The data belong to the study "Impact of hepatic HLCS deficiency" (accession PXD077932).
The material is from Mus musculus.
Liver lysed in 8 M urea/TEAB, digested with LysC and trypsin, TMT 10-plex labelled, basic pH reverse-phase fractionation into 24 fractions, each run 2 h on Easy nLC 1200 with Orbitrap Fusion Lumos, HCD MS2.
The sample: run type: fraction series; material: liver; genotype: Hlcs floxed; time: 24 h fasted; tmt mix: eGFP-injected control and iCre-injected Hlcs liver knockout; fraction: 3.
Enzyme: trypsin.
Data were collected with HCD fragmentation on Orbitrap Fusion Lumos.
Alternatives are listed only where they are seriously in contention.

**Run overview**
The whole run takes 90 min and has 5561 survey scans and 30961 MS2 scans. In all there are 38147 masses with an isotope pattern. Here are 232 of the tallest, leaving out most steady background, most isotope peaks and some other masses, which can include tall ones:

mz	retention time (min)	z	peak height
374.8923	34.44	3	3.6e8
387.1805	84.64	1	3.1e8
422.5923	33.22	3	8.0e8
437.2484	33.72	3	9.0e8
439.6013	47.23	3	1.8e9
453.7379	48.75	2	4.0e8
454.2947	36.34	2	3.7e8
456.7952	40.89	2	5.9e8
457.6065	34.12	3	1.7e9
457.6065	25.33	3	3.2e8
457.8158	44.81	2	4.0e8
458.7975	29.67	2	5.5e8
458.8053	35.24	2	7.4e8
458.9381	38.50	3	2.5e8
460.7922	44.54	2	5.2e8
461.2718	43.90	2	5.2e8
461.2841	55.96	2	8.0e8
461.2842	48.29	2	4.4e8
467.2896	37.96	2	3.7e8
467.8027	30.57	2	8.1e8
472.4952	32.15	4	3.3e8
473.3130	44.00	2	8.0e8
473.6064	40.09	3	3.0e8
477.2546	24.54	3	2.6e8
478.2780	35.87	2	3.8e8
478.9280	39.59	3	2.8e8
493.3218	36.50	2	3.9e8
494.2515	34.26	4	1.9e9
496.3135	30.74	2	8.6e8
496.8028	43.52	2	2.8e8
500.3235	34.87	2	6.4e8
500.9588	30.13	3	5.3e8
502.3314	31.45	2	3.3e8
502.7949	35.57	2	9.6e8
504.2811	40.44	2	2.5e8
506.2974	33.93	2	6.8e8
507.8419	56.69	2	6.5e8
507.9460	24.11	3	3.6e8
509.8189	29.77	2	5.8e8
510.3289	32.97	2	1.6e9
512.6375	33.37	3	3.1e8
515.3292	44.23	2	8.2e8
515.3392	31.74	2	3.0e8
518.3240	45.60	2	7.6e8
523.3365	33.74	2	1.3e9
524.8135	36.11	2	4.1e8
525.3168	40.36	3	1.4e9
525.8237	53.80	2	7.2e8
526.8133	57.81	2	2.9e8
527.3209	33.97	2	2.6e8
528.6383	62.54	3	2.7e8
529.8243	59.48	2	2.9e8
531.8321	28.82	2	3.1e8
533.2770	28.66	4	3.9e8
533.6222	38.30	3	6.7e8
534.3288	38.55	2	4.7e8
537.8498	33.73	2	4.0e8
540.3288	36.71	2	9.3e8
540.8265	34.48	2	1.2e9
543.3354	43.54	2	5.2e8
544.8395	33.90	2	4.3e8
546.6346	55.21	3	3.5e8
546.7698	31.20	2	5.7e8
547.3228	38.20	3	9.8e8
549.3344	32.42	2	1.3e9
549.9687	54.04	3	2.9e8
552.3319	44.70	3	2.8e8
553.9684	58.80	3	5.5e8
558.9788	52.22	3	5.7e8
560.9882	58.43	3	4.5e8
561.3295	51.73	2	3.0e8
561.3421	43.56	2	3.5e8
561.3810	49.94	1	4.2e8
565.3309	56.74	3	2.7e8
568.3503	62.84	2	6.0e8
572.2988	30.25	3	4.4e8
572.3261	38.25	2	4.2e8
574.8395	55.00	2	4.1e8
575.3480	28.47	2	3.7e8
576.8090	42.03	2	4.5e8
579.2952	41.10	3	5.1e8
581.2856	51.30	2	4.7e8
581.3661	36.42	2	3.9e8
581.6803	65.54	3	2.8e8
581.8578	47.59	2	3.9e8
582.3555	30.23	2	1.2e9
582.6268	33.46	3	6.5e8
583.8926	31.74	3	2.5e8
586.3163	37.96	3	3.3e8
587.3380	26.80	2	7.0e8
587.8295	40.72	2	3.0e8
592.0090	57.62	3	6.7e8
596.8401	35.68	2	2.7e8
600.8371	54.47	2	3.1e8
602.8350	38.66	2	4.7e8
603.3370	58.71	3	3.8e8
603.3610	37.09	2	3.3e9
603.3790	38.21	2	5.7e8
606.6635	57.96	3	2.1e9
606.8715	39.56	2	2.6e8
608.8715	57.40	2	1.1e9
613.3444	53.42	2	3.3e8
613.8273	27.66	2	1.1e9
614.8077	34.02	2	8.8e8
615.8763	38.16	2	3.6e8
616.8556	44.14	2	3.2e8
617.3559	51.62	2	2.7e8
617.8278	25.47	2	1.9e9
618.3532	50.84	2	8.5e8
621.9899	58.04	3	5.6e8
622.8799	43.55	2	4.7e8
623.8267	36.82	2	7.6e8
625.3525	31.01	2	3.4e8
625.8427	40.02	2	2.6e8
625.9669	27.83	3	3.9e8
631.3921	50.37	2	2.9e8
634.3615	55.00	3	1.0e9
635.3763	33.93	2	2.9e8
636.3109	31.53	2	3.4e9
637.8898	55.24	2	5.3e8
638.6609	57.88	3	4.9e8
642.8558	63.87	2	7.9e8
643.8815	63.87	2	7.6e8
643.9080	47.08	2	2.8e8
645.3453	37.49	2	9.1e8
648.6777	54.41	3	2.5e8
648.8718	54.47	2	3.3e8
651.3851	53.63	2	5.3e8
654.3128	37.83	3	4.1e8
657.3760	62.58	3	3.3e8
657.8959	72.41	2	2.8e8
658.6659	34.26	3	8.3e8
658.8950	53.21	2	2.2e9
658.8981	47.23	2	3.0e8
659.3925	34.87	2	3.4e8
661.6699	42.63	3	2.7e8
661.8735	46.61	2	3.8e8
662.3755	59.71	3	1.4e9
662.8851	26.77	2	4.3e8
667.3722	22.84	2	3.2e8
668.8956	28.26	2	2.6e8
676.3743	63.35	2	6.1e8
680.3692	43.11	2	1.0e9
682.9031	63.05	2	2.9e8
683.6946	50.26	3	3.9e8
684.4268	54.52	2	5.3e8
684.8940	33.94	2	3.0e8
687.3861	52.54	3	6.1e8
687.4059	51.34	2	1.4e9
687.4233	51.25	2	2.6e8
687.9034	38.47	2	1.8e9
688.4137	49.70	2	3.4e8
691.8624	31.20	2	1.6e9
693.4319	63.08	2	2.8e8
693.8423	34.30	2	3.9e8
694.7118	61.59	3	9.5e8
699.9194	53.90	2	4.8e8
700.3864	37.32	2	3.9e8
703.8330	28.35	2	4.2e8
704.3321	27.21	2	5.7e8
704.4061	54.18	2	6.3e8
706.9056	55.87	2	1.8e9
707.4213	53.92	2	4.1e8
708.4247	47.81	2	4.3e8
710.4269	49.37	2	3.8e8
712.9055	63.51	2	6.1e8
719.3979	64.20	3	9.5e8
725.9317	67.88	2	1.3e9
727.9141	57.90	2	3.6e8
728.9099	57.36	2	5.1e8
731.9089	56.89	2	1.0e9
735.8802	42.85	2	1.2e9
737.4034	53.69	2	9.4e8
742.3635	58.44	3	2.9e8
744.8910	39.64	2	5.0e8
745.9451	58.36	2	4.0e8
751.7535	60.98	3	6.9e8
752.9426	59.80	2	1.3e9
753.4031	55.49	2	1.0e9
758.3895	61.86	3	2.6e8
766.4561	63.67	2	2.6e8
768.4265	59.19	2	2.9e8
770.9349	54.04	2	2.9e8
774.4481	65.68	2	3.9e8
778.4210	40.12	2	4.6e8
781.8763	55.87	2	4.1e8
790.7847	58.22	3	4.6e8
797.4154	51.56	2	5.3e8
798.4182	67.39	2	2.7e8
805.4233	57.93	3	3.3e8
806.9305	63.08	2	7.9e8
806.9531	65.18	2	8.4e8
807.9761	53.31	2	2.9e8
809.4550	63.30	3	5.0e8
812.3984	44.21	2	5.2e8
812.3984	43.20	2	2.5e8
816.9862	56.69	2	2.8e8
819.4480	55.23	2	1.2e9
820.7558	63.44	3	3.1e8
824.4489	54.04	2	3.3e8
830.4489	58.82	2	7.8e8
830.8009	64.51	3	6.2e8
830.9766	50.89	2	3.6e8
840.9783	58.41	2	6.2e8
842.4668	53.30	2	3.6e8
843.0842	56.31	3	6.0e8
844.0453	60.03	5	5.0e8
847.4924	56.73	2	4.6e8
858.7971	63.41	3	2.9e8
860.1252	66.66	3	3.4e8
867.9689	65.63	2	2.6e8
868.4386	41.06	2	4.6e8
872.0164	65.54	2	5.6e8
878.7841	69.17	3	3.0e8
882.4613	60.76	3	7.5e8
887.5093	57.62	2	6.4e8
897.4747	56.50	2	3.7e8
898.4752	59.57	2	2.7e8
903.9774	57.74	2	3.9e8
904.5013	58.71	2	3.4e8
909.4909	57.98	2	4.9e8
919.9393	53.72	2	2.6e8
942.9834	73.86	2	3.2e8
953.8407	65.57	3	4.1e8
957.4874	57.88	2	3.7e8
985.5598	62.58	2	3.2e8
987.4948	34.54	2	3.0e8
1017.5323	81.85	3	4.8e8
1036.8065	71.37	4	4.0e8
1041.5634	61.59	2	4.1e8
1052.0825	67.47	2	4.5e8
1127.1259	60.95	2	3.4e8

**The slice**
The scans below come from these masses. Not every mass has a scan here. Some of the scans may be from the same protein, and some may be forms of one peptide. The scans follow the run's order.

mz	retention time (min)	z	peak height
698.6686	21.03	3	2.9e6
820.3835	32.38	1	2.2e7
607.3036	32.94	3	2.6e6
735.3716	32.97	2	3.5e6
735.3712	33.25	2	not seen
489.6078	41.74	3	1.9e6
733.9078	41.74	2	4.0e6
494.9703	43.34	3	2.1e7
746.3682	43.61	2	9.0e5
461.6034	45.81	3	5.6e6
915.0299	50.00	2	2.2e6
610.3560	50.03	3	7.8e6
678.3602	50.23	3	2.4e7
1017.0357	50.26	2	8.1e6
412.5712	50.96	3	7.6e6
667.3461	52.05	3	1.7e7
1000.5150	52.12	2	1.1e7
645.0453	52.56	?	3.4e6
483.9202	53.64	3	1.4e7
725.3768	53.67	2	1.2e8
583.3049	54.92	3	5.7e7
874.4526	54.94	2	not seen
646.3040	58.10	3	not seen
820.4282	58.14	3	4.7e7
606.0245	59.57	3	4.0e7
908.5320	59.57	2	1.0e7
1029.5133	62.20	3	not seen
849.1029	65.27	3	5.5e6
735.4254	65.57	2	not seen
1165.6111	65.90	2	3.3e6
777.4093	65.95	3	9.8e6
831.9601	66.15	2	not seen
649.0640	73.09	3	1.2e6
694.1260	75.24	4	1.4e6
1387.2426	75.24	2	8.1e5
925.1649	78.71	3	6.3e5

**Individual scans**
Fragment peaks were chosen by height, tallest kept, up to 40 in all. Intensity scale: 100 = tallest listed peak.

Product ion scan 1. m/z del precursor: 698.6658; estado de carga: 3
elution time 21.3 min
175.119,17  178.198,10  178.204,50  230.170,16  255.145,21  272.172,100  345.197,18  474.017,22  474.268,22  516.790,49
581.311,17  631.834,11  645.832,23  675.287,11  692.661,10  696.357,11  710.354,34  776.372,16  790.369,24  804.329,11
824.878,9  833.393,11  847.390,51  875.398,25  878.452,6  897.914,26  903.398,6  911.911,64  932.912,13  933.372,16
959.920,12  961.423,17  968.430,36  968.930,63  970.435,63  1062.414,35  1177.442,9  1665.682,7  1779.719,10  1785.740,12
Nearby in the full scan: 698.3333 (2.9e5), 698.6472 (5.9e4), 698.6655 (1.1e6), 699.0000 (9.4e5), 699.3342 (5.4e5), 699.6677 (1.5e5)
Fragment assignments: 175.119 [y1], 272.172 [y2], 675.287 [y5], 804.329 [y6], 933.372 [y7], 1062.414 [y8], 1177.442 [y9], 824.878 [y11^2+], 875.398 [y12^2+], 345.197 [b1], 516.790 [b5^2+], 581.311 [b6^2+], 645.832 [b7^2+], 710.354 [b8^2+], 790.369 [b9^2+], 847.390 [b10^2+], 911.911 [b11^2+], 255.145 [y2-NH3], 903.398 [b11-NH3^2+], 692.661 [precursor-H2O^3+], 230.170 [cleaved tag]
Sequence: (+229.16)-DTNK(+229.16)DEEEC(+57.02)NEPR
Probability: 0.99
Other candidates: none
Protein: E3 ubiquitin-protein ligase HECTD1 (Hectd1, Q69ZR2)

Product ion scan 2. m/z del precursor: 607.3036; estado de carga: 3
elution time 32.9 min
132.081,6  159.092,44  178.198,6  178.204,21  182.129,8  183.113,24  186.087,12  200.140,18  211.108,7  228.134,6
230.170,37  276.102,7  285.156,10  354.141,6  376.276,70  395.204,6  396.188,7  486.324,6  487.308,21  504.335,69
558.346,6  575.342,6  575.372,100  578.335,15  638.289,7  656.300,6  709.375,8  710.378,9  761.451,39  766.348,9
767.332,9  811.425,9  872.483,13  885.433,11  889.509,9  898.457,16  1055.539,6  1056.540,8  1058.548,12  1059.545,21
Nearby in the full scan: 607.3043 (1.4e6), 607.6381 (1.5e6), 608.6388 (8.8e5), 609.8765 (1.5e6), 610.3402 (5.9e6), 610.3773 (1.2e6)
Fragment assignments: 376.276 [y1], 504.335 [y2], 575.372 [y3], 761.451 [y4], 889.509 [y5], 228.134 [b2], 285.156 [b3], 656.300 [b6], 486.324 [y2-H2O], 487.308 [y2-NH3], 558.346 [y3-NH3], 872.483 [y5-NH3], 211.108 [b2-NH3], 395.204 [b4-H2O], 396.188 [b4-NH3], 638.289 [b6-H2O], 766.348 [b7-H2O], 767.332 [b7-NH3], 200.140 [a2], 186.087 [int(GQ)], 276.102 [int(QM(+15.99))], 159.092 [immonium W], 230.170 [cleaved tag]
Sequence: QVGQENQM(+15.99)QWAQK(+229.16)
Probability: 0.99
Other candidates: none
Protein: Maleylacetoacetate isomerase (Gstz1, Q9WVL0)

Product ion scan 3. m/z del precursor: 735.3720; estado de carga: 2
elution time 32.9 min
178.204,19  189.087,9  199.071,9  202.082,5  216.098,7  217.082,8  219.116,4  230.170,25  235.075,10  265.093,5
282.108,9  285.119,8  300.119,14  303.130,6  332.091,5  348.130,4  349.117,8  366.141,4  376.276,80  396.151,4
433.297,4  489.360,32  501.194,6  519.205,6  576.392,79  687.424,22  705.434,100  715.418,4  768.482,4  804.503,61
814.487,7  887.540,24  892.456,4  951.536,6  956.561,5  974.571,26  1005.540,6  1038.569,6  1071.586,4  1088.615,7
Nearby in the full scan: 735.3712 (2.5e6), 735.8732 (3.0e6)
Fragment assignments: 376.276 [y1], 489.360 [y2], 576.392 [y3], 705.434 [y4], 804.503 [y5], 951.536 [y6], 1038.569 [y7], 217.082 [b2], 519.205 [b5], 687.424 [y4-H2O], 887.540 [y6-CH4SO], 974.571 [y7-CH4SO], 1088.615 [y8-CH4SO], 199.071 [b2-H2O], 300.119 [b3-H2O], 501.194 [b5-H2O], 189.087 [a2], 202.082 [int(NS)], 216.098 [int(TN)], 235.075 [int(SM(+15.99))], 285.119 [int(TNS-H2O)], 303.130 [int(TNS)], 349.117 [int(NSM(+15.99))], 230.170 [cleaved tag]
Sequence: DTTNSM(+15.99)VESIK(+229.16)
Probability: 0.99
Other candidates: none
Protein: Oxysterol-binding protein-related protein 9 (Osbpl9, A2A8Z1)

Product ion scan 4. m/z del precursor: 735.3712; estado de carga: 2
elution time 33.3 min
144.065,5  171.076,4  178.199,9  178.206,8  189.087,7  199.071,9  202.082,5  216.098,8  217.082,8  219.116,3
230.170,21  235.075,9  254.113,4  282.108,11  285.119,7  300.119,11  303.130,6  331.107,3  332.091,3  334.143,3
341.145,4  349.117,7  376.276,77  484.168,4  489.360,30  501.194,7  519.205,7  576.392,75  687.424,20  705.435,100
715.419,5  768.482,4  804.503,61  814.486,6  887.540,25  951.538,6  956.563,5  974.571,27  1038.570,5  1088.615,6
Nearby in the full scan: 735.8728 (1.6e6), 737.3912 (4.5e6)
The same precursor as scan 3 and at about the same time. Recurring here: scan 3's b5, y1, y2, y3, y4, y5, y6 and y7.
Fragment assignments: 376.276 [y1], 489.360 [y2], 576.392 [y3], 705.435 [y4], 804.503 [y5], 951.538 [y6], 1038.570 [y7], 217.082 [b2], 519.205 [b5], 687.424 [y4-H2O], 887.540 [y6-CH4SO], 974.571 [y7-CH4SO], 1088.615 [y8-CH4SO], 199.071 [b2-H2O], 300.119 [b3-H2O], 501.194 [b5-H2O], 189.087 [a2], 202.082 [int(NS)], 216.098 [int(TN)], 235.075 [int(SM(+15.99))], 285.119 [int(TNS-H2O)], 303.130 [int(TNS)], 331.107 [int(NSM(+15.99)-H2O)], 334.143 [int(SM(+15.99)V)], 349.117 [int(NSM(+15.99))], 230.170 [cleaved tag]
Sequence: DTTNSM(+15.99)VESIK(+229.16)
Probability: 0.99
Other candidates: none
Protein: Oxysterol-binding protein-related protein 9 (Osbpl9, A2A8Z1)

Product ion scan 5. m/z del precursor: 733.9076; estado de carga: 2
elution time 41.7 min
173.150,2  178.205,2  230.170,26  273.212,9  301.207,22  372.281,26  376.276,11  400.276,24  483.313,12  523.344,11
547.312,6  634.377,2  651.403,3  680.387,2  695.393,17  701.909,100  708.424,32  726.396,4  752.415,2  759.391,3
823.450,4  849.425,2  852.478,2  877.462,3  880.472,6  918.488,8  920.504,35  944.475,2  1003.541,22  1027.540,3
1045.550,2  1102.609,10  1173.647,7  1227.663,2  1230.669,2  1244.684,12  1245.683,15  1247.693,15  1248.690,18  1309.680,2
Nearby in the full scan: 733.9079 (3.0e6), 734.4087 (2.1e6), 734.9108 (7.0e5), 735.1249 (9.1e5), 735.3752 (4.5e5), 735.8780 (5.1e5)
Fragment assignments: 376.276 [y1], 523.344 [y2], 651.403 [y3], 708.424 [y4], 823.450 [y5], 920.504 [y6], 301.207 [b1], 400.276 [b2], 547.312 [b3], 759.391 [b5], 944.475 [b7], 634.377 [y3-NH3], 1003.541 [y7-CH4SO], 1102.609 [y8-CH4SO], 483.313 [b3-CH4SO], 695.393 [b5-CH4SO], 752.415 [b6-CH4SO], 880.472 [b7-CH4SO], 1027.540 [b8-CH4SO], 273.212 [a1], 372.281 [a2], 701.909 [precursor-CH4SO^2+], 230.170 [cleaved tag]
Sequence: (+229.16)-AVM(+15.99)PDGQFK(+229.16)
Probability: 0.99
Other candidates: none
Protein: Peroxiredoxin-1 (Prdx1, P35700)

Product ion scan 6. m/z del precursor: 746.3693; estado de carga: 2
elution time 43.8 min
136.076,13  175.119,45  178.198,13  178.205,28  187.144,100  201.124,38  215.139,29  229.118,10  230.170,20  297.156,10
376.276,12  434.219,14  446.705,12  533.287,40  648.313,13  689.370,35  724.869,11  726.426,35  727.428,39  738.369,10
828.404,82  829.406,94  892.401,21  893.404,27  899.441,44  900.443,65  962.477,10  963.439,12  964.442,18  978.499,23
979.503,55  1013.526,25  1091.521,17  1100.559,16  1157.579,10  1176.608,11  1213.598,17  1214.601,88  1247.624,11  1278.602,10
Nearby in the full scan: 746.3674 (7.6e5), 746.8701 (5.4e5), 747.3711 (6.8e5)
Fragment assignments: 175.119 [y1], 434.219 [y3], 533.287 [y4], 648.313 [y5], 892.401 [y7], 446.705 [y7^2+], 963.439 [y8], 215.139 [b2], 828.404 [y7-CH4SO], 899.441 [y8-CH4SO], 1213.598 [y12-CH4SO], 187.144 [a2]
Sequence: TLGGSIAPM(+15.99)DVC(+57.02)VR
Probability: 0.95
Other candidates: none
Protein: N-acetylglucosamine-6-phosphate deacetylase (Amdhd2, Q8JZV7)

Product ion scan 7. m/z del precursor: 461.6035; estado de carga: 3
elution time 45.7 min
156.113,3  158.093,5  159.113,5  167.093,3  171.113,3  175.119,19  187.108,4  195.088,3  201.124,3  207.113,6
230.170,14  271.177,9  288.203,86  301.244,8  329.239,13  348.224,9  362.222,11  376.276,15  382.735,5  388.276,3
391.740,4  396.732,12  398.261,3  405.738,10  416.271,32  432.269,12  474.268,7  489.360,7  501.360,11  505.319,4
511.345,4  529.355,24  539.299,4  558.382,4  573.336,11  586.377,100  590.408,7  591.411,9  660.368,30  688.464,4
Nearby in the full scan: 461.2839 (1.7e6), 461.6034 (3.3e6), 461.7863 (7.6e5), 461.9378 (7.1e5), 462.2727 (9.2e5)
Fragment assignments: 175.119 [y1], 288.203 [y2], 474.268 [y4], 573.336 [y5], 660.368 [y6], 329.239 [b1], 416.271 [b2], 529.355 [b3], 586.377 [b4], 362.222 [b5^2+], 405.738 [b6^2+], 158.093 [y1-NH3], 271.177 [y2-NH3], 398.261 [b2-H2O], 511.345 [b3-H2O], 396.732 [b6-H2O^2+], 539.299 [b9-H2O^2+], 301.244 [a1], 388.276 [a2], 501.360 [a3], 558.382 [a4], 159.113 [int(SV-CO)], 167.093 [int(GH-CO)], 171.113 [int(LG)], 187.108 [int(SV)], 195.088 [int(GH)], 201.124 [int(SL)], 230.170 [cleaved tag]
Sequence: (+229.16)-VSLGHSVADLR
Probability: 0.99
Other candidates: none
Protein: N-acetylglucosamine-6-phosphate deacetylase (Amdhd2, Q8JZV7)

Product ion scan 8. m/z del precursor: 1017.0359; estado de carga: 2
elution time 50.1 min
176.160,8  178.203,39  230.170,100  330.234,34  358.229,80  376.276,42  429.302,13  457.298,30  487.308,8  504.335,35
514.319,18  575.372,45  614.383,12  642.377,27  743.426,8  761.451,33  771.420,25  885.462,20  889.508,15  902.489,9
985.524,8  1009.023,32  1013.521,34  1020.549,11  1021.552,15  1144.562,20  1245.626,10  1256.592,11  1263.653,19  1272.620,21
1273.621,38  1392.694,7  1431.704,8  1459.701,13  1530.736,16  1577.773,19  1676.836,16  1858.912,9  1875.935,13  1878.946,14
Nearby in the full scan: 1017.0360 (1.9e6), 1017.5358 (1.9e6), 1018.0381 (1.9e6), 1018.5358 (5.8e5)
Relative to scan 2, the neutral mass is about 213.17 Da heavier. Shared peaks include that scan's y1, y2, y3, y4 and y5.
Fragment assignments: 376.276 [y1], 504.335 [y2], 575.372 [y3], 761.451 [y4], 889.508 [y5], 1020.549 [y6], 358.229 [b1], 457.298 [b2], 514.319 [b3], 642.377 [b4], 771.420 [b5], 885.462 [b6], 1013.521 [b7], 1144.562 [b8], 1272.620 [b9], 487.308 [y2-NH3], 1245.626 [y8-NH3], 330.234 [a1], 429.302 [a2], 614.383 [a4], 743.426 [a5], 985.524 [a7], 230.170 [cleaved tag]
Sequence: (+229.16)-QVGQENQMQWAQK(+229.16)
Probability: 0.99
Other candidates: none
Protein: Maleylacetoacetate isomerase (Gstz1, Q9WVL0)

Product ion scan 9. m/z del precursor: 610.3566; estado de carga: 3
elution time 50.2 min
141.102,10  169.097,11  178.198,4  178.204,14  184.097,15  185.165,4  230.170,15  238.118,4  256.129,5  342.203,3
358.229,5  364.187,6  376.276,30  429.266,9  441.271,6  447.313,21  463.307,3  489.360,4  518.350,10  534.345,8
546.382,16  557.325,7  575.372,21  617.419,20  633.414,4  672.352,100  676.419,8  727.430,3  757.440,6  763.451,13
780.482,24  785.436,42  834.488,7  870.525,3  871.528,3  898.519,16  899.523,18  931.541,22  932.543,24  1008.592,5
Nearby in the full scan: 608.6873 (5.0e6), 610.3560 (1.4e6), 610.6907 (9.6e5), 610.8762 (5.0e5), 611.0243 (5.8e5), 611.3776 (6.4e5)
Fragment assignments: 376.276 [y1], 447.313 [y2], 518.350 [y3], 575.372 [y4], 676.419 [y5], 763.451 [y6], 834.488 [y7], 931.541 [y8], 358.229 [b2], 429.266 [b3], 557.325 [b4], 672.352 [b5], 785.436 [b6], 898.519 [b7], 757.440 [a6], 870.525 [a7], 141.102 [int(PA-CO)], 169.097 [int(PA)], 238.118 [int(PAS-H2O)], 256.129 [int(PAS)], 342.203 [int(N(+0.98)II)], 230.170 [cleaved tag], 871.528 [a7 13C], 899.523 [b7 13C], 932.543 [y8 13C]
Sequence: (+229.16)-GAAQN(+0.98)IIPASTGAAK(+229.16)
Probability: 0.99
Other candidates: none
Protein: Glyceraldehyde-3-phosphate dehydrogenase (Gapdh, P16858)

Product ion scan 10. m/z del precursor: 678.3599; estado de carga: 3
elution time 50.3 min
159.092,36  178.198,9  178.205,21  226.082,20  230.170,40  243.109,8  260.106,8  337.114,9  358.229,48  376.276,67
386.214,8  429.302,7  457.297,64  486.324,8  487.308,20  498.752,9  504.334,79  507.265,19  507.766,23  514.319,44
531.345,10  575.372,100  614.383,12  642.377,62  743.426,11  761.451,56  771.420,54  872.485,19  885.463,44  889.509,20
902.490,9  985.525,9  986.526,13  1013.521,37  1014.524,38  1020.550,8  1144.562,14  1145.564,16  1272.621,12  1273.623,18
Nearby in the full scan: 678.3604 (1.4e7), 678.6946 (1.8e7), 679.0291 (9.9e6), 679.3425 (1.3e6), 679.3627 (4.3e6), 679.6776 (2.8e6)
The same neutral mass as scan 8, at another charge and at about the same time. The peaks in common include scan 8's b8, b9, y1, y2, y3, y4, y5 and y6.
Fragment assignments: 376.276 [y1], 504.334 [y2], 575.372 [y3], 761.451 [y4], 889.509 [y5], 1020.550 [y6], 358.229 [b1], 457.297 [b2], 514.319 [b3], 642.377 [b4], 771.420 [b5], 885.463 [b6], 1013.521 [b7], 1144.562 [b8], 1272.621 [b9], 487.308 [y2-NH3], 872.485 [y5-NH3], 429.302 [a2], 486.324 [a3], 614.383 [a4], 743.426 [a5], 985.525 [a7], 243.109 [int(NQ)], 260.106 [int(QM)], 159.092 [immonium W], 230.170 [cleaved tag], 1014.524 [b7 13C], 1145.564 [b8 13C], 1273.623 [b9 13C]
Sequence: (+229.16)-QVGQENQMQWAQK(+229.16)
Probability: 0.99
Other candidates: none
Protein: Maleylacetoacetate isomerase (Gstz1, Q9WVL0)

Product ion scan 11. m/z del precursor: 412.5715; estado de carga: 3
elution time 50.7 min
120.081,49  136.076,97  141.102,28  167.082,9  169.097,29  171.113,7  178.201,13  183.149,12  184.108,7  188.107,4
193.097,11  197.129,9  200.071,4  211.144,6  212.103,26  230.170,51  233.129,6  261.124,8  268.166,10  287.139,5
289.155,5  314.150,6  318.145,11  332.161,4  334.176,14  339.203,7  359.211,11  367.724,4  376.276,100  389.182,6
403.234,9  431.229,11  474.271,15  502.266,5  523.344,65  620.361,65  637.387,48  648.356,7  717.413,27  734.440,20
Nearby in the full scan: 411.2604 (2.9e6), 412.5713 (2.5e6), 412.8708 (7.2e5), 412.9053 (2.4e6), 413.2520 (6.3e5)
Fragment assignments: 376.276 [y1], 523.344 [y2], 637.387 [y3], 734.440 [y4], 367.724 [y4^2+], 171.113 [b2], 334.176 [b3], 431.229 [b4], 502.266 [b5], 620.361 [y3-NH3], 717.413 [y4-NH3], 359.211 [y4-NH3^2+], 403.234 [a4], 474.271 [a5], 141.102 [int(PA-CO)], 169.097 [int(PA)], 184.108 [int(PN-CO)], 212.103 [int(PN)], 233.129 [int(YP-CO)], 261.124 [int(YP)], 318.145 [int(GYP)], 332.161 [int(YPA)], 389.182 [int(GYPA)], 120.081 [immonium F], 136.076 [immonium Y], 230.170 [cleaved tag]
Sequence: IGYPAPNFK(+229.16)
Probability: 0.99
Other candidates: none
Protein: Peroxiredoxin-1 (Prdx1, P35700)

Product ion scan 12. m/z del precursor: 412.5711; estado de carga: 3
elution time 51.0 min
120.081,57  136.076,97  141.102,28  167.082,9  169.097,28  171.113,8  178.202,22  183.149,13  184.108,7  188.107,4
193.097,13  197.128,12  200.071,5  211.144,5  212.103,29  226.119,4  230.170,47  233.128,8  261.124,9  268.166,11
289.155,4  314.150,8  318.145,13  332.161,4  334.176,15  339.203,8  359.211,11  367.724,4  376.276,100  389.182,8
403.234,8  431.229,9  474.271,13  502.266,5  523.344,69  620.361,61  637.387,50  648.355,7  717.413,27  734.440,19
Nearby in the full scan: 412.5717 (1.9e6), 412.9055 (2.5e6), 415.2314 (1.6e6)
The same precursor as scan 11 and at about the same time. Shared peaks include that scan's b3, b4, b5, y1, y2, y3, y4 and y4^2+.
Fragment assignments: 376.276 [y1], 523.344 [y2], 637.387 [y3], 734.440 [y4], 367.724 [y4^2+], 171.113 [b2], 334.176 [b3], 431.229 [b4], 502.266 [b5], 620.361 [y3-NH3], 717.413 [y4-NH3], 359.211 [y4-NH3^2+], 403.234 [a4], 474.271 [a5], 141.102 [int(PA-CO)], 169.097 [int(PA)], 184.108 [int(PN-CO)], 212.103 [int(PN)], 233.128 [int(YP-CO)], 261.124 [int(YP)], 318.145 [int(GYP)], 332.161 [int(YPA)], 389.182 [int(GYPA)], 120.081 [immonium F], 136.076 [immonium Y], 230.170 [cleaved tag]
Sequence: IGYPAPNFK(+229.16)
Probability: 0.99
Other candidates: none
Protein: Peroxiredoxin-1 (Prdx1, P35700)

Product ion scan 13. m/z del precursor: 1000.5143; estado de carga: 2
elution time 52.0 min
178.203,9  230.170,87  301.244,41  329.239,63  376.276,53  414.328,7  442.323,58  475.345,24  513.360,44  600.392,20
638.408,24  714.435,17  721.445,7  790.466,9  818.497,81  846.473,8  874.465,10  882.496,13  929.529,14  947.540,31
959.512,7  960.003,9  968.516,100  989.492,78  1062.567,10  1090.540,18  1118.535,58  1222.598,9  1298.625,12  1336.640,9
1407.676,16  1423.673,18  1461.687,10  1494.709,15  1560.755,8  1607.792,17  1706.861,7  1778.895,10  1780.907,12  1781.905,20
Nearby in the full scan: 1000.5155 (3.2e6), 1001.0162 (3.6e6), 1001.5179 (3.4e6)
Fragment assignments: 376.276 [y1], 475.345 [y2], 638.408 [y3], 882.496 [y5], 329.239 [b1], 442.323 [b2], 513.360 [b3], 600.392 [b4], 714.435 [b5], 874.465 [b6], 989.492 [b7], 1118.535 [b8], 721.445 [y4-CH4SO], 818.497 [y5-CH4SO], 947.540 [y6-CH4SO], 1062.567 [y7-CH4SO], 1222.598 [y8-CH4SO], 1336.640 [y9-CH4SO], 1423.673 [y10-CH4SO], 1494.709 [y11-CH4SO], 1607.792 [y12-CH4SO], 1298.625 [b10-CH4SO], 1461.687 [b11-CH4SO], 1560.755 [b12-CH4SO], 301.244 [a1], 414.328 [a2], 846.473 [a6], 1090.540 [a8], 968.516 [precursor-CH4SO^2+], 230.170 [cleaved tag]
Sequence: (+229.16)-VLASNC(+57.02)DEPM(+15.99)YVK(+229.16)
Probability: 0.95
Other candidates: none
Protein: Small ribosomal subunit protein eS12 (Rps12, P63323)

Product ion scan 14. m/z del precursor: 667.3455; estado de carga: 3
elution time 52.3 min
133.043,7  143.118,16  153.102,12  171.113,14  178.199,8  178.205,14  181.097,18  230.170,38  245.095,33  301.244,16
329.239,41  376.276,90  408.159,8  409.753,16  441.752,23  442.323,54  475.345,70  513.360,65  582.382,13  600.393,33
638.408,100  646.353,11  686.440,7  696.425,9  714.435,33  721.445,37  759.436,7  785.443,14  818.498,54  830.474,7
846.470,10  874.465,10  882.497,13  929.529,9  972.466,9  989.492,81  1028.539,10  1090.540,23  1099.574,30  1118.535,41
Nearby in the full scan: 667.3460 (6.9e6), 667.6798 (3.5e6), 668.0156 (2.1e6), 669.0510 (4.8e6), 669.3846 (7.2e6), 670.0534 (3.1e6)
Same neutral mass as scan 13, in a different charge state and at about the same time. Shared peaks include that scan's b5, b6, b7, b8, y1, y2, y3 and y5.
Fragment assignments: 376.276 [y1], 475.345 [y2], 638.408 [y3], 785.443 [y4], 882.497 [y5], 441.752 [y5^2+], 329.239 [b1], 442.323 [b2], 513.360 [b3], 600.393 [b4], 714.435 [b5], 874.465 [b6], 989.492 [b7], 1118.535 [b8], 721.445 [y4-CH4SO], 818.498 [y5-CH4SO], 409.753 [y5-CH4SO^2+], 582.382 [b4-H2O], 696.425 [b5-H2O], 972.466 [b7-NH3], 301.244 [a1], 686.440 [a5], 846.470 [a6], 1090.540 [a8], 245.095 [int(PM(+15.99))], 408.159 [int(PM(+15.99)Y)], 133.043 [immonium C(cam)], 230.170 [cleaved tag]
Sequence: (+229.16)-VLASNC(+57.02)DEPM(+15.99)YVK(+229.16)
Probability: 0.99
Other candidates: none
Protein: Small ribosomal subunit protein eS12 (Rps12, P63323)

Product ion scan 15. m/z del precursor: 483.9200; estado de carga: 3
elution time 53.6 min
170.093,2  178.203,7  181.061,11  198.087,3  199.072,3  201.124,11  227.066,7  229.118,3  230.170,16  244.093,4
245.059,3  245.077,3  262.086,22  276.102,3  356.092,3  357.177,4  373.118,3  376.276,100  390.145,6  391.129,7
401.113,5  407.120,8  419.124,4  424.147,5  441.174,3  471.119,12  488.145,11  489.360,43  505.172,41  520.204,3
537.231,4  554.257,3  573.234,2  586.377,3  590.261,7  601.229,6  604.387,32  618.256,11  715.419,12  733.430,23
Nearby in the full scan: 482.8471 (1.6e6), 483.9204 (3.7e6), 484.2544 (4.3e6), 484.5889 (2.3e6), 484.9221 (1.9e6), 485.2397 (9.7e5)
Fragment assignments: 376.276 [y1], 489.360 [y2], 604.387 [y3], 733.430 [y4], 262.086 [b2], 390.145 [b3], 505.172 [b4], 618.256 [b5], 586.377 [y3-H2O], 715.419 [y4-H2O], 198.087 [b2-CH4SO], 245.059 [b2-NH3], 373.118 [b3-NH3], 441.174 [b4-CH4SO], 488.145 [b4-NH3], 554.257 [b5-CH4SO], 601.229 [b5-NH3], 590.261 [a5], 201.124 [int(DL-CO)], 227.066 [int(ED-H2O)], 229.118 [int(DL)], 244.093 [int(QD)], 245.077 [int(ED)], 276.102 [int(M(+15.99)Q)], 357.177 [int(QDL)], 391.129 [int(M(+15.99)QD)], 230.170 [cleaved tag]
Sequence: NM(+15.99)QDLVEDLK(+229.16)
Probability: 0.99
Other candidates: none
Protein: Keratin, type II cytoskeletal 6B (KRT6B, P04259, Homo sapiens) (or a close relative), a common contaminant

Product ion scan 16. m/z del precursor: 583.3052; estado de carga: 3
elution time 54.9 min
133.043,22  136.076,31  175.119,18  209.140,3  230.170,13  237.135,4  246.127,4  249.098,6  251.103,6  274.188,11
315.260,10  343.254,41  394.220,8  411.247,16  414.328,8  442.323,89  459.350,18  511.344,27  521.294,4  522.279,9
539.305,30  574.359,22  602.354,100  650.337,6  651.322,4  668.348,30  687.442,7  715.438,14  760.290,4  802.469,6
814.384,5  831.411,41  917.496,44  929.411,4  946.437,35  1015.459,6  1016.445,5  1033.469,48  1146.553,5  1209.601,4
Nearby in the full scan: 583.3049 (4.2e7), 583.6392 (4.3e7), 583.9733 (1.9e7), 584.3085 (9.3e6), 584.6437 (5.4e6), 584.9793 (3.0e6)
Fragment assignments: 175.119 [y1], 274.188 [y2], 411.247 [y3], 539.305 [y4], 668.348 [y5], 831.411 [y6], 946.437 [y7], 1033.469 [y8], 1146.553 [y9], 343.254 [b1], 442.323 [b2], 602.354 [b3], 715.438 [b4], 802.469 [b5], 917.496 [b6], 1209.601 [b8], 394.220 [y3-NH3], 521.294 [y4-H2O], 522.279 [y4-NH3], 650.337 [y5-H2O], 651.322 [y5-NH3], 814.384 [y6-NH3], 929.411 [y7-NH3], 1015.459 [y8-H2O], 1016.445 [y8-NH3], 315.260 [a1], 414.328 [a2], 574.359 [a3], 687.442 [a4], 209.140 [int(HV-CO)], 237.135 [int(HV)], 133.043 [immonium C(cam)], 136.076 [immonium Y], 230.170 [cleaved tag]
Sequence: (+229.16)-LVC(+57.02)ISDYEQHVR
Probability: 0.99
Other candidates: none
Protein: 2-Hydroxyacid oxidase 1 (Hao1, Q9WU19)

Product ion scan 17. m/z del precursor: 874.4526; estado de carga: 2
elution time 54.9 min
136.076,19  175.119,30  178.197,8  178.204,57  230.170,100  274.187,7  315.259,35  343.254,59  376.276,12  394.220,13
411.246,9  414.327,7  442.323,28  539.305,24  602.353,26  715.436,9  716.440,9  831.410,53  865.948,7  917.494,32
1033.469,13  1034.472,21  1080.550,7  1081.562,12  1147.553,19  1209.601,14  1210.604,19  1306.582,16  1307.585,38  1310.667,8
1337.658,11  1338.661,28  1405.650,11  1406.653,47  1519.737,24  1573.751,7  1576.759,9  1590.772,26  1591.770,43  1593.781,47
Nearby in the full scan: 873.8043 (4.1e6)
Same neutral mass as scan 16, at another charge and at about the same time. The peaks in common include that scan's b6, b8, y1, y2, y3, y4, y6 and y8.
Fragment assignments: 175.119 [y1], 274.187 [y2], 411.246 [y3], 539.305 [y4], 831.410 [y6], 1033.469 [y8], 1306.582 [y10], 1405.650 [y11], 343.254 [b1], 442.323 [b2], 602.353 [b3], 715.436 [b4], 917.494 [b6], 1080.550 [b7], 1209.601 [b8], 1337.658 [b9], 394.220 [y3-NH3], 315.259 [a1], 414.327 [a2], 865.948 [precursor-NH3^2+], 136.076 [immonium Y], 230.170 [cleaved tag], 1210.604 [b8 13C]
Sequence: (+229.16)-LVC(+57.02)ISDYEQHVR
Probability: 0.99
Other candidates: none
Protein: 2-Hydroxyacid oxidase 1 (Hao1, Q9WU19)

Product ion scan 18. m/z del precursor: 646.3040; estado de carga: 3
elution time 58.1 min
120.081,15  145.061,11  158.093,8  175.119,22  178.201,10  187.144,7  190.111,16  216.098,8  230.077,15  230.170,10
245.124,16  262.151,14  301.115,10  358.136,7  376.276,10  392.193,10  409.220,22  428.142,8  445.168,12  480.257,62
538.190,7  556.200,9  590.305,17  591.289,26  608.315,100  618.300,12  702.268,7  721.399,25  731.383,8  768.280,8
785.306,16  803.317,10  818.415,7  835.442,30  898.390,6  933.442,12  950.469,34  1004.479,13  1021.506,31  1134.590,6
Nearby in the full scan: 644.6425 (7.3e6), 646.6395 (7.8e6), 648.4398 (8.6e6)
Fragment assignments: 175.119 [y1], 262.151 [y2], 409.220 [y3], 480.257 [y4], 608.315 [y5], 721.399 [y6], 835.442 [y7], 950.469 [y8], 1021.506 [y9], 1134.590 [y10], 145.061 [b2], 216.098 [b3], 445.168 [b5], 702.268 [b7], 803.317 [b8], 158.093 [y1-NH3], 245.124 [y2-NH3], 392.193 [y3-NH3], 590.305 [y5-H2O], 591.289 [y5-NH3], 818.415 [y7-NH3], 933.442 [y8-NH3], 1004.479 [y9-NH3], 428.142 [b5-NH3], 556.200 [b6-NH3], 785.306 [b8-H2O], 898.390 [b9-H2O], 230.077 [int(ND)], 301.115 [int(AND)], 358.136 [int(NDQ)], 120.081 [immonium F]
Sequence: SGANDQETLADNIQAFSR
Probability: 0.99
Other candidates: none
Protein: 2-Hydroxyacid oxidase 1 (Hao1, Q9WU19)

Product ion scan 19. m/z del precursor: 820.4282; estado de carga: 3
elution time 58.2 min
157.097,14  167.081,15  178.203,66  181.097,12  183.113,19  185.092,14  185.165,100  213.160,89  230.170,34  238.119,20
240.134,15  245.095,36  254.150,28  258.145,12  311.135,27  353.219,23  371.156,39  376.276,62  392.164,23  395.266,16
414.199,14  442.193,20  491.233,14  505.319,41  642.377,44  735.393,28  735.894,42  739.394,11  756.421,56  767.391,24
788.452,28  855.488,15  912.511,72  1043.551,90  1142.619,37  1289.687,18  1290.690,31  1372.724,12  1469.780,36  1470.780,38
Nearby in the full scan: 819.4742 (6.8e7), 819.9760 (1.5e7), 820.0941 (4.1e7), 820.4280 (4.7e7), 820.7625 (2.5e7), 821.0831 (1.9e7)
Fragment assignments: 376.276 [y1], 505.319 [y2], 642.377 [y3], 756.421 [y4], 855.488 [y5], 912.511 [y6], 1043.551 [y7], 1142.619 [y8], 1289.687 [y9], 739.394 [y4-NH3], 371.156 [int(PSAD)], 442.193 [int(PSADA)], 230.170 [cleaved tag]
Sequence: (+229.16)-ISAPSADAPMFVMGVNHEK(+229.16)
Probability: 0.90
Other candidates: none
Protein: Glyceraldehyde-3-phosphate dehydrogenase (Gapdh, P16858)

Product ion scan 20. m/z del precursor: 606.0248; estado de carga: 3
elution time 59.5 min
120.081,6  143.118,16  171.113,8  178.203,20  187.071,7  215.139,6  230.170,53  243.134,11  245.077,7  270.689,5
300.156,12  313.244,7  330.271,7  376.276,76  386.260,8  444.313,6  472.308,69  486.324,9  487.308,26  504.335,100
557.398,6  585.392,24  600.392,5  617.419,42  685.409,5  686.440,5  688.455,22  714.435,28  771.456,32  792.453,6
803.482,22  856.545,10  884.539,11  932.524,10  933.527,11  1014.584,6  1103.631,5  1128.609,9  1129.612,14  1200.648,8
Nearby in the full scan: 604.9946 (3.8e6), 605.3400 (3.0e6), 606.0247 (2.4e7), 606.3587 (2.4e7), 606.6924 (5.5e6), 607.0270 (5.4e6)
Fragment assignments: 376.276 [y1], 504.335 [y2], 617.419 [y3], 688.455 [y4], 803.482 [y5], 932.524 [y6], 472.308 [b2], 585.392 [b3], 714.435 [b4], 771.456 [b5], 884.539 [b6], 1128.609 [b8], 486.324 [y2-H2O], 487.308 [y2-NH3], 600.392 [y3-NH3], 444.313 [a2], 557.398 [a3], 686.440 [a4], 856.545 [a6], 143.118 [int(GL-CO)], 171.113 [int(GL)], 187.071 [int(EG)], 215.139 [int(LE-CO)], 243.134 [int(LE)], 245.077 [int(ED)], 300.156 [int(LEG)], 230.170 [cleaved tag], 933.527 [y6 13C]
Sequence: NK(+229.16)LEGLEDALQK(+229.16)
Probability: 0.99
Other candidates: none
Protein: Keratin, type II cytoskeletal 6B (KRT6B, P04259, Homo sapiens) (or a close relative), a common contaminant

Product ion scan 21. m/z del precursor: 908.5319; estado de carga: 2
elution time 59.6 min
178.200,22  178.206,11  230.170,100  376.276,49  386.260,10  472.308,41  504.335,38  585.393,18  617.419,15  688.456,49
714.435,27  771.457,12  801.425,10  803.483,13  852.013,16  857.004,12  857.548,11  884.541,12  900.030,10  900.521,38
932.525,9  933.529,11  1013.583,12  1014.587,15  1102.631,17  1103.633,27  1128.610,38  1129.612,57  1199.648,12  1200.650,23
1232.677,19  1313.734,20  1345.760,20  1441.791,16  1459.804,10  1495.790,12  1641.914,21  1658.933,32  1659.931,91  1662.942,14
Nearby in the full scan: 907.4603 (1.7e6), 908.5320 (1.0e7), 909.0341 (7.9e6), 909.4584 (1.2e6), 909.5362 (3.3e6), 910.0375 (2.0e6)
Same neutral mass as scan 20, in a different charge state and at about the same time. Recurring here: scan 20's b6, b8, y1, y2, y3, y4, y5 and y6.
Fragment assignments: 376.276 [y1], 504.335 [y2], 617.419 [y3], 688.456 [y4], 803.483 [y5], 932.525 [y6], 1102.631 [y8], 472.308 [b2], 585.393 [b3], 714.435 [b4], 771.457 [b5], 884.541 [b6], 1013.583 [b7], 1128.610 [b8], 1199.648 [b9], 230.170 [cleaved tag], 933.529 [y6 13C], 1014.587 [b7 13C]
Sequence: NK(+229.16)LEGLEDALQK(+229.16)
Probability: 0.99
Other candidates: none
Protein: Keratin, type II cytoskeletal 6B (KRT6B, P04259, Homo sapiens) (or a close relative), a common contaminant

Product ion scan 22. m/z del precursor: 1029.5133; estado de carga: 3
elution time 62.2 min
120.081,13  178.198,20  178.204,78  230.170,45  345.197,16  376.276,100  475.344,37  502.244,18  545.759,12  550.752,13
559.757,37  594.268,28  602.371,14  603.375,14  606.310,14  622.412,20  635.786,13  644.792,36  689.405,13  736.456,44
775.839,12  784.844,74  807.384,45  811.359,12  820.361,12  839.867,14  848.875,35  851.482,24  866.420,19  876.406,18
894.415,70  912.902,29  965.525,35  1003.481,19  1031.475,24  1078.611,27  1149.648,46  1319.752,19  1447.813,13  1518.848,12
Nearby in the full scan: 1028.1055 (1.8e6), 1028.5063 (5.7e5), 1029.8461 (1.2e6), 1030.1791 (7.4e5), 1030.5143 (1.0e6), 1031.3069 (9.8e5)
Fragment assignments: 376.276 [y1], 475.344 [y2], 622.412 [y3], 736.456 [y4], 851.482 [y5], 965.525 [y6], 1078.611 [y7], 1149.648 [y8], 1319.752 [y10], 1447.813 [y12], 1518.848 [y13], 345.197 [b1], 606.310 [b3], 807.384 [b5], 894.415 [b6], 1031.475 [b7], 559.757 [b8^2+], 784.844 [b12^2+], 820.361 [b13^2+], 848.875 [b14^2+], 912.902 [b16^2+], 876.406 [b6-H2O], 550.752 [b8-H2O^2+], 594.268 [b9-H2O^2+], 644.792 [b10-H2O^2+], 775.839 [b12-H2O^2+], 811.359 [b13-H2O^2+], 839.867 [b14-H2O^2+], 866.420 [a6], 1003.481 [a7], 120.081 [immonium F], 230.170 [cleaved tag]
Sequence: (+229.16)-DFNSNSHSSTFDAGAGIALNDNFVK(+229.16)
Probability: 0.99
Other candidates: none
Protein: Glyceraldehyde-3-phosphate dehydrogenase (Gapdh, P16858)

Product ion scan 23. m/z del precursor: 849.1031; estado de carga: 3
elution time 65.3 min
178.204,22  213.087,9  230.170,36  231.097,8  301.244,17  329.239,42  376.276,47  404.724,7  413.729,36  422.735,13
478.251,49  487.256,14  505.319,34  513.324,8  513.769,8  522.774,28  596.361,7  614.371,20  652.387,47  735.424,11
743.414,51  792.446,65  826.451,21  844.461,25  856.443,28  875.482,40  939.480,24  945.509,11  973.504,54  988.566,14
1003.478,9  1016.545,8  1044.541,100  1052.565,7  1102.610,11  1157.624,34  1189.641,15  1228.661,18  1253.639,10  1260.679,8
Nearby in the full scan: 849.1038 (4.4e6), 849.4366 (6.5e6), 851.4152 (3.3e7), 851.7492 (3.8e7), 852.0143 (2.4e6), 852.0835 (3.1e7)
Fragment assignments: 376.276 [y1], 505.319 [y2], 652.387 [y3], 856.443 [y5], 1003.478 [y6], 329.239 [b1], 513.324 [b3], 614.371 [b4], 743.414 [b5], 844.461 [b6], 973.504 [b7], 1044.541 [b8], 1157.624 [b9], 1228.661 [b10], 735.424 [y4-CH4SO], 792.446 [y5-CH4SO], 939.480 [y6-CH4SO], 1052.565 [y7-CH4SO], 1253.639 [y9-CH4SO], 596.361 [b4-H2O], 826.451 [b6-H2O], 301.244 [a1], 945.509 [a7], 1016.545 [a8], 213.087 [int(TE-H2O)], 231.097 [int(TE)], 230.170 [cleaved tag]
Sequence: (+229.16)-VPSTETEALASNLM(+15.99)GM(+15.99)FEK(+229.16)
Probability: 0.99
Other candidates: none
Protein: Rab GDP dissociation inhibitor alpha (Gdi1, P50396)

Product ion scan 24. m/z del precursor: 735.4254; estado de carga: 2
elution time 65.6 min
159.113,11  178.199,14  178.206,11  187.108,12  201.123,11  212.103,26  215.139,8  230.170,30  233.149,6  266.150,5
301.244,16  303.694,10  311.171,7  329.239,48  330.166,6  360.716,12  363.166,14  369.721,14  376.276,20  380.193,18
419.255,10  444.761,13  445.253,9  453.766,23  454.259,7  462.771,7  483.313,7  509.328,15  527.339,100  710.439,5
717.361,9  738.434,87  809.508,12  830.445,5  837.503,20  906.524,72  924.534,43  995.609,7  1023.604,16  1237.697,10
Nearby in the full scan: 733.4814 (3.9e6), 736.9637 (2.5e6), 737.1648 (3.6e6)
Fragment assignments: 233.149 [y2], 329.239 [b1], 527.339 [b3], 738.434 [b5], 837.503 [b6], 924.534 [b7], 1023.604 [b8], 1237.697 [b10], 215.139 [y2-H2O], 330.166 [y3-H2O], 509.328 [b3-H2O], 906.524 [b7-H2O], 301.244 [a1], 710.439 [a5], 809.508 [a6], 995.609 [a8], 159.113 [int(VS-CO)], 187.108 [int(VS)], 212.103 [int(PN)], 311.171 [int(PNV)], 230.170 [cleaved tag]
Sequence: (+229.16)-VPTPNVSVVDLT
Probability: 0.99
Other candidates: none
Protein: Glyceraldehyde-3-phosphate dehydrogenase (Gapdh, P16858) (or a close relative)

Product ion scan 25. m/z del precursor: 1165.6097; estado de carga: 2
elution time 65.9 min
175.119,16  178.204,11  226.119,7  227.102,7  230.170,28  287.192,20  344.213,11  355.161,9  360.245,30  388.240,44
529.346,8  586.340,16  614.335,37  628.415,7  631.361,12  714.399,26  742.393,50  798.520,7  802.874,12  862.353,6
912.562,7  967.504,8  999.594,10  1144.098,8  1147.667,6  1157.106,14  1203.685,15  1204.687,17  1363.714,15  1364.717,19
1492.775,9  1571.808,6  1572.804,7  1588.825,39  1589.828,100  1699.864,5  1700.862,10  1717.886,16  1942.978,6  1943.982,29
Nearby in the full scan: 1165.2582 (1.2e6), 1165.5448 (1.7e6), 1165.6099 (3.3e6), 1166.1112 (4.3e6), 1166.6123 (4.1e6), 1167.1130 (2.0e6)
Fragment assignments: 175.119 [y1], 529.346 [y4], 628.415 [y5], 798.520 [y7], 912.562 [y8], 999.594 [y9], 1203.685 [y11], 1363.714 [y12], 1588.825 [y14], 1942.978 [y17], 287.192 [b1], 388.240 [b2], 614.335 [b4], 742.393 [b5], 967.504 [b7], 1571.808 [y14-NH3], 1699.864 [y15-NH3], 360.245 [a2], 586.340 [a4], 714.399 [a5], 1157.106 [precursor-NH3^2+], 226.119 [int(QP)], 227.102 [int(PE)], 355.161 [int(PEQ)], 230.170 [cleaved tag], 1204.687 [y11 13C], 1364.717 [y12 13C], 1572.804 [y14-NH3 13C], 1700.862 [y15-NH3 13C]
Sequence: (+229.16)-GTPEQPQC(+57.02)GFSNAVVQILR
Probability: 0.99
Other candidates: none
Protein: Glutaredoxin-related protein 5, mitochondrial (Glrx5, Q80Y14)

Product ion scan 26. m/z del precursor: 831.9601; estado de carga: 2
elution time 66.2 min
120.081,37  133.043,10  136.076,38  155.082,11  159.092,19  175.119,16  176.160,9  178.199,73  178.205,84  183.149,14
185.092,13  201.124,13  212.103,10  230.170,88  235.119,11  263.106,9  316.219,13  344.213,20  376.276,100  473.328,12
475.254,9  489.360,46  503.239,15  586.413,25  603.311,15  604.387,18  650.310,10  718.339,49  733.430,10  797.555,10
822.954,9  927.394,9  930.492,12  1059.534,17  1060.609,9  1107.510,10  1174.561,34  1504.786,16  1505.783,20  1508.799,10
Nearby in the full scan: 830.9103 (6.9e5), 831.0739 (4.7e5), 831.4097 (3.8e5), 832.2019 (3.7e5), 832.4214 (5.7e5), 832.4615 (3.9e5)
Relative to scan 15, this peptide measures about 213.17 Da heavier. Shared peaks include that scan's y1, y2, y3 and y4. Moved by the same mass: scan 15's b2 to 475.254, b3 to 603.311, b4 to 718.339.
Fragment assignments: 376.276 [y1], 489.360 [y2], 604.387 [y3], 733.430 [y4], 1060.609 [y7], 344.213 [b1], 475.254 [b2], 603.311 [b3], 718.339 [b4], 930.492 [b6], 1059.534 [b7], 1174.561 [b8], 316.219 [a1], 822.954 [precursor-H2O^2+], 230.170 [cleaved tag]
Sequence: (+229.16)-NMQDLVEDLK(+229.16)
Probability: 0.99
Other candidates: none
Protein: Keratin, type II cytoskeletal 6B (KRT6B, P04259, Homo sapiens) (or a close relative), a common contaminant

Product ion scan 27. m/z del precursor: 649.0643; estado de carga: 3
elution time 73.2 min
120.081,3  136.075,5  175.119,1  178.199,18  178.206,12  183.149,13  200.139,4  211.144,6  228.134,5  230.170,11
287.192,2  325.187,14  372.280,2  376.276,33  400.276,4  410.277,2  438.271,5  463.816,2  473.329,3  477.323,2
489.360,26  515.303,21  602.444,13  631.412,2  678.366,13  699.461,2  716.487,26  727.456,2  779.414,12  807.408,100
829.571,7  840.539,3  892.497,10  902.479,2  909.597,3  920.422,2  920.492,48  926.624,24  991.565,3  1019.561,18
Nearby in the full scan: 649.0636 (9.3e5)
Fragment assignments: 376.276 [y1], 489.360 [y2], 602.444 [y3], 716.487 [y4], 829.571 [y5], 926.624 [y6], 463.816 [y6^2+], 287.192 [b1], 400.276 [b2], 515.303 [b3], 678.366 [b4], 807.408 [b5], 920.492 [b6], 1019.561 [b7], 699.461 [y4-NH3], 909.597 [y6-NH3], 902.479 [b6-H2O], 372.280 [a2], 779.414 [a5], 892.497 [a6], 991.565 [a7], 183.149 [int(PI-CO)], 200.139 [int(IN-CO)], 211.144 [int(PI)], 228.134 [int(IN)], 325.187 [int(PIN)], 438.271 [int(PINL)], 136.075 [immonium Y], 230.170 [cleaved tag]
Sequence: (+229.16)-GIDYEIVPINLIK(+229.16)
Probability: 0.99
Other candidates: none
Protein: Maleylacetoacetate isomerase (Gstz1, Q9WVL0)

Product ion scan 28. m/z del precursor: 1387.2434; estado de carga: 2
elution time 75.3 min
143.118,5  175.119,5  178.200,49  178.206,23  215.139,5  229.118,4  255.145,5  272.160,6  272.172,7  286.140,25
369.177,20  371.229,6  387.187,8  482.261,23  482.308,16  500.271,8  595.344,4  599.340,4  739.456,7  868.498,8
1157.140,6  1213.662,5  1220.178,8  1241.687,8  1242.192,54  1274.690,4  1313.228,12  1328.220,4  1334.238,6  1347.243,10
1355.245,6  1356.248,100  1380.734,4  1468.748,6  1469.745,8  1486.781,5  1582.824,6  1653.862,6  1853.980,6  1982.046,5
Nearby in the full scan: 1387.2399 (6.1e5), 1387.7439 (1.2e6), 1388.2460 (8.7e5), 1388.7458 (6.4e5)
Fragment assignments: 175.119 [y1], 272.172 [y2], 482.308 [y4], 739.456 [y6], 868.498 [y7], 229.118 [b2], 286.140 [b3], 500.271 [b5], 255.145 [y2-NH3], 482.261 [b5-H2O], 595.344 [b6-H2O], 1355.245 [precursor-CH4SO^2+], 272.160 [int(GIT)], 387.187 [int(DGIT)]
Sequence: IDGITIVQSLAIM(+15.99)EYLEETRPIPR
Probability: 0.90
Other candidates: none
Protein: Maleylacetoacetate isomerase (Gstz1, Q9WVL0)

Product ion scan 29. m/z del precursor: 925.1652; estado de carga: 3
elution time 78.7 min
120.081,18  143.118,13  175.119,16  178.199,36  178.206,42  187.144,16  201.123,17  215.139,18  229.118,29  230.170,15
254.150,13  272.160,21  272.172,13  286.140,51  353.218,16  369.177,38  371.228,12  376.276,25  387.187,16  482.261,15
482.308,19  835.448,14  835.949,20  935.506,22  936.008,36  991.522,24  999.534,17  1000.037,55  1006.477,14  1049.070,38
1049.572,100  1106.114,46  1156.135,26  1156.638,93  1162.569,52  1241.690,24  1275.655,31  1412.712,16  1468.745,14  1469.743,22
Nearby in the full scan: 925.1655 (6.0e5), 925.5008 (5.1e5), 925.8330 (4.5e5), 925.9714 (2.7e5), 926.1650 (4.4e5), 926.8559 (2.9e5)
Same neutral mass as scan 28, at another charge, but 3 min later. The peaks in common include scan 28's b2, b3, y1, y2 and y4.
Fragment assignments: 175.119 [y1], 272.172 [y2], 482.308 [y4], 229.118 [b2], 286.140 [b3], 482.261 [b5-H2O], 201.123 [a2]
Sequence: IDGITIVQSLAIM(+15.99)EYLEETRPIPR
Probability: 0.60
Other candidates: none
Protein: Maleylacetoacetate isomerase (Gstz1, Q9WVL0), if the peptide is right

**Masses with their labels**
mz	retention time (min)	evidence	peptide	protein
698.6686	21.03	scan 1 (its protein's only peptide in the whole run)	(+229.16)-DTNK(+229.16)DEEEC(+57.02)NEPR	Hectd1 (rests on one peptide)
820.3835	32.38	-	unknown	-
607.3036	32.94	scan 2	QVGQENQM(+15.99)QWAQK(+229.16)	Gstz1
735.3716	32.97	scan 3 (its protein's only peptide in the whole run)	DTTNSM(+15.99)VESIK(+229.16)	Osbpl9 (rests on one peptide)
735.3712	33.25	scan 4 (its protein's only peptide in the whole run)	DTTNSM(+15.99)VESIK(+229.16)	Osbpl9 (rests on one peptide)
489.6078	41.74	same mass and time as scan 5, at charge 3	(+229.16)-AVM(+15.99)PDGQFK(+229.16)	Prdx1
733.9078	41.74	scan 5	(+229.16)-AVM(+15.99)PDGQFK(+229.16)	Prdx1
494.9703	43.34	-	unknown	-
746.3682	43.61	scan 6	TLGGSIAPM(+15.99)DVC(+57.02)VR	Amdhd2
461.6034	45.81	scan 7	(+229.16)-VSLGHSVADLR	Amdhd2
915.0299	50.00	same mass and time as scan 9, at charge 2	(+229.16)-GAAQN(+0.98)IIPASTGAAK(+229.16)	Gapdh
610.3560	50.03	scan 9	(+229.16)-GAAQN(+0.98)IIPASTGAAK(+229.16)	Gapdh
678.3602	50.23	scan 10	(+229.16)-QVGQENQMQWAQK(+229.16)	Gstz1
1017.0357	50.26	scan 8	(+229.16)-QVGQENQMQWAQK(+229.16)	Gstz1
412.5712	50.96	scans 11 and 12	IGYPAPNFK(+229.16)	Prdx1
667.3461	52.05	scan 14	(+229.16)-VLASNC(+57.02)DEPM(+15.99)YVK(+229.16)	Rps12
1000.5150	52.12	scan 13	(+229.16)-VLASNC(+57.02)DEPM(+15.99)YVK(+229.16)	Rps12
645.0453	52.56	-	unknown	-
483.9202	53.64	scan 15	NM(+15.99)QDLVEDLK(+229.16)	KRT6B of Homo sapiens (or a close relative), a contaminant
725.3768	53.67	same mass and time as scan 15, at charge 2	NM(+15.99)QDLVEDLK(+229.16)	KRT6B of Homo sapiens (or a close relative), a contaminant
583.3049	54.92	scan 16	(+229.16)-LVC(+57.02)ISDYEQHVR	Hao1
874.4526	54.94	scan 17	(+229.16)-LVC(+57.02)ISDYEQHVR	Hao1
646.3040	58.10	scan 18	SGANDQETLADNIQAFSR	Hao1
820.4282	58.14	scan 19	(+229.16)-ISAPSADAPMFVMGVNHEK(+229.16)	Gapdh
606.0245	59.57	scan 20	NK(+229.16)LEGLEDALQK(+229.16)	KRT6B of Homo sapiens (or a close relative), a contaminant
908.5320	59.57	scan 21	NK(+229.16)LEGLEDALQK(+229.16)	KRT6B of Homo sapiens (or a close relative), a contaminant
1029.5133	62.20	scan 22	(+229.16)-DFNSNSHSSTFDAGAGIALNDNFVK(+229.16)	Gapdh
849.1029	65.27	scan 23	(+229.16)-VPSTETEALASNLM(+15.99)GM(+15.99)FEK(+229.16)	Gdi1
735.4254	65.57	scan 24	(+229.16)-VPTPNVSVVDLT	Gapdh (or a close relative)
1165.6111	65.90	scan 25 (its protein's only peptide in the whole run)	(+229.16)-GTPEQPQC(+57.02)GFSNAVVQILR	Glrx5 (rests on one peptide)
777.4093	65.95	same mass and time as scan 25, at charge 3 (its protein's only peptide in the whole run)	(+229.16)-GTPEQPQC(+57.02)GFSNAVVQILR	Glrx5 (rests on one peptide)
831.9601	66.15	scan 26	(+229.16)-NMQDLVEDLK(+229.16)	KRT6B of Homo sapiens (or a close relative), a contaminant
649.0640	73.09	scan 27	(+229.16)-GIDYEIVPINLIK(+229.16)	Gstz1
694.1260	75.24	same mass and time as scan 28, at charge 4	IDGITIVQSLAIM(+15.99)EYLEETRPIPR	Gstz1
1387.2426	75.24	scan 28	IDGITIVQSLAIM(+15.99)EYLEETRPIPR	Gstz1
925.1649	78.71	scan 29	IDGITIVQSLAIM(+15.99)EYLEETRPIPR (uncertain)	Gstz1, if the peptide is right

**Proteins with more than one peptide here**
- Scans 2, 8, 10, 27 and 28: 3 peptides of Maleylacetoacetate isomerase (Gstz1, Q9WVL0). These scans cover residues 28-40, 64-87 and 121-133 of its 216 residues. Scan 29 may belong here too.
- Scans 5, 11 and 12: 2 peptides of Peroxiredoxin-1 (Prdx1, P35700). These scans cover residues 8-16 and 19-27 of its 199 residues.
- Scans 6 and 7: 2 peptides of N-acetylglucosamine-6-phosphate deacetylase (Amdhd2, Q8JZV7). These scans cover residues 207-217 and 327-340 of its 409 residues.
- Scans 9, 19, 22 and 24: 4 peptides of Glyceraldehyde-3-phosphate dehydrogenase (Gapdh, P16858). These scans cover residues 119-137, 199-213, 233-244 and 283-307 of its 333 residues. 1 of the peptides could also come from a close relative.
- Scans 15, 20, 21 and 26: 2 peptides of Keratin, type II cytoskeletal 6B (KRT6B, P04259, Homo sapiens), a common contaminant. These scans cover residues 241-250 and 425-436 of its 564 residues.
- Scans 16, 17 and 18: 2 peptides of 2-Hydroxyacid oxidase 1 (Hao1, Q9WU19). These scans cover residues 5-16 and 29-46 of its 370 residues.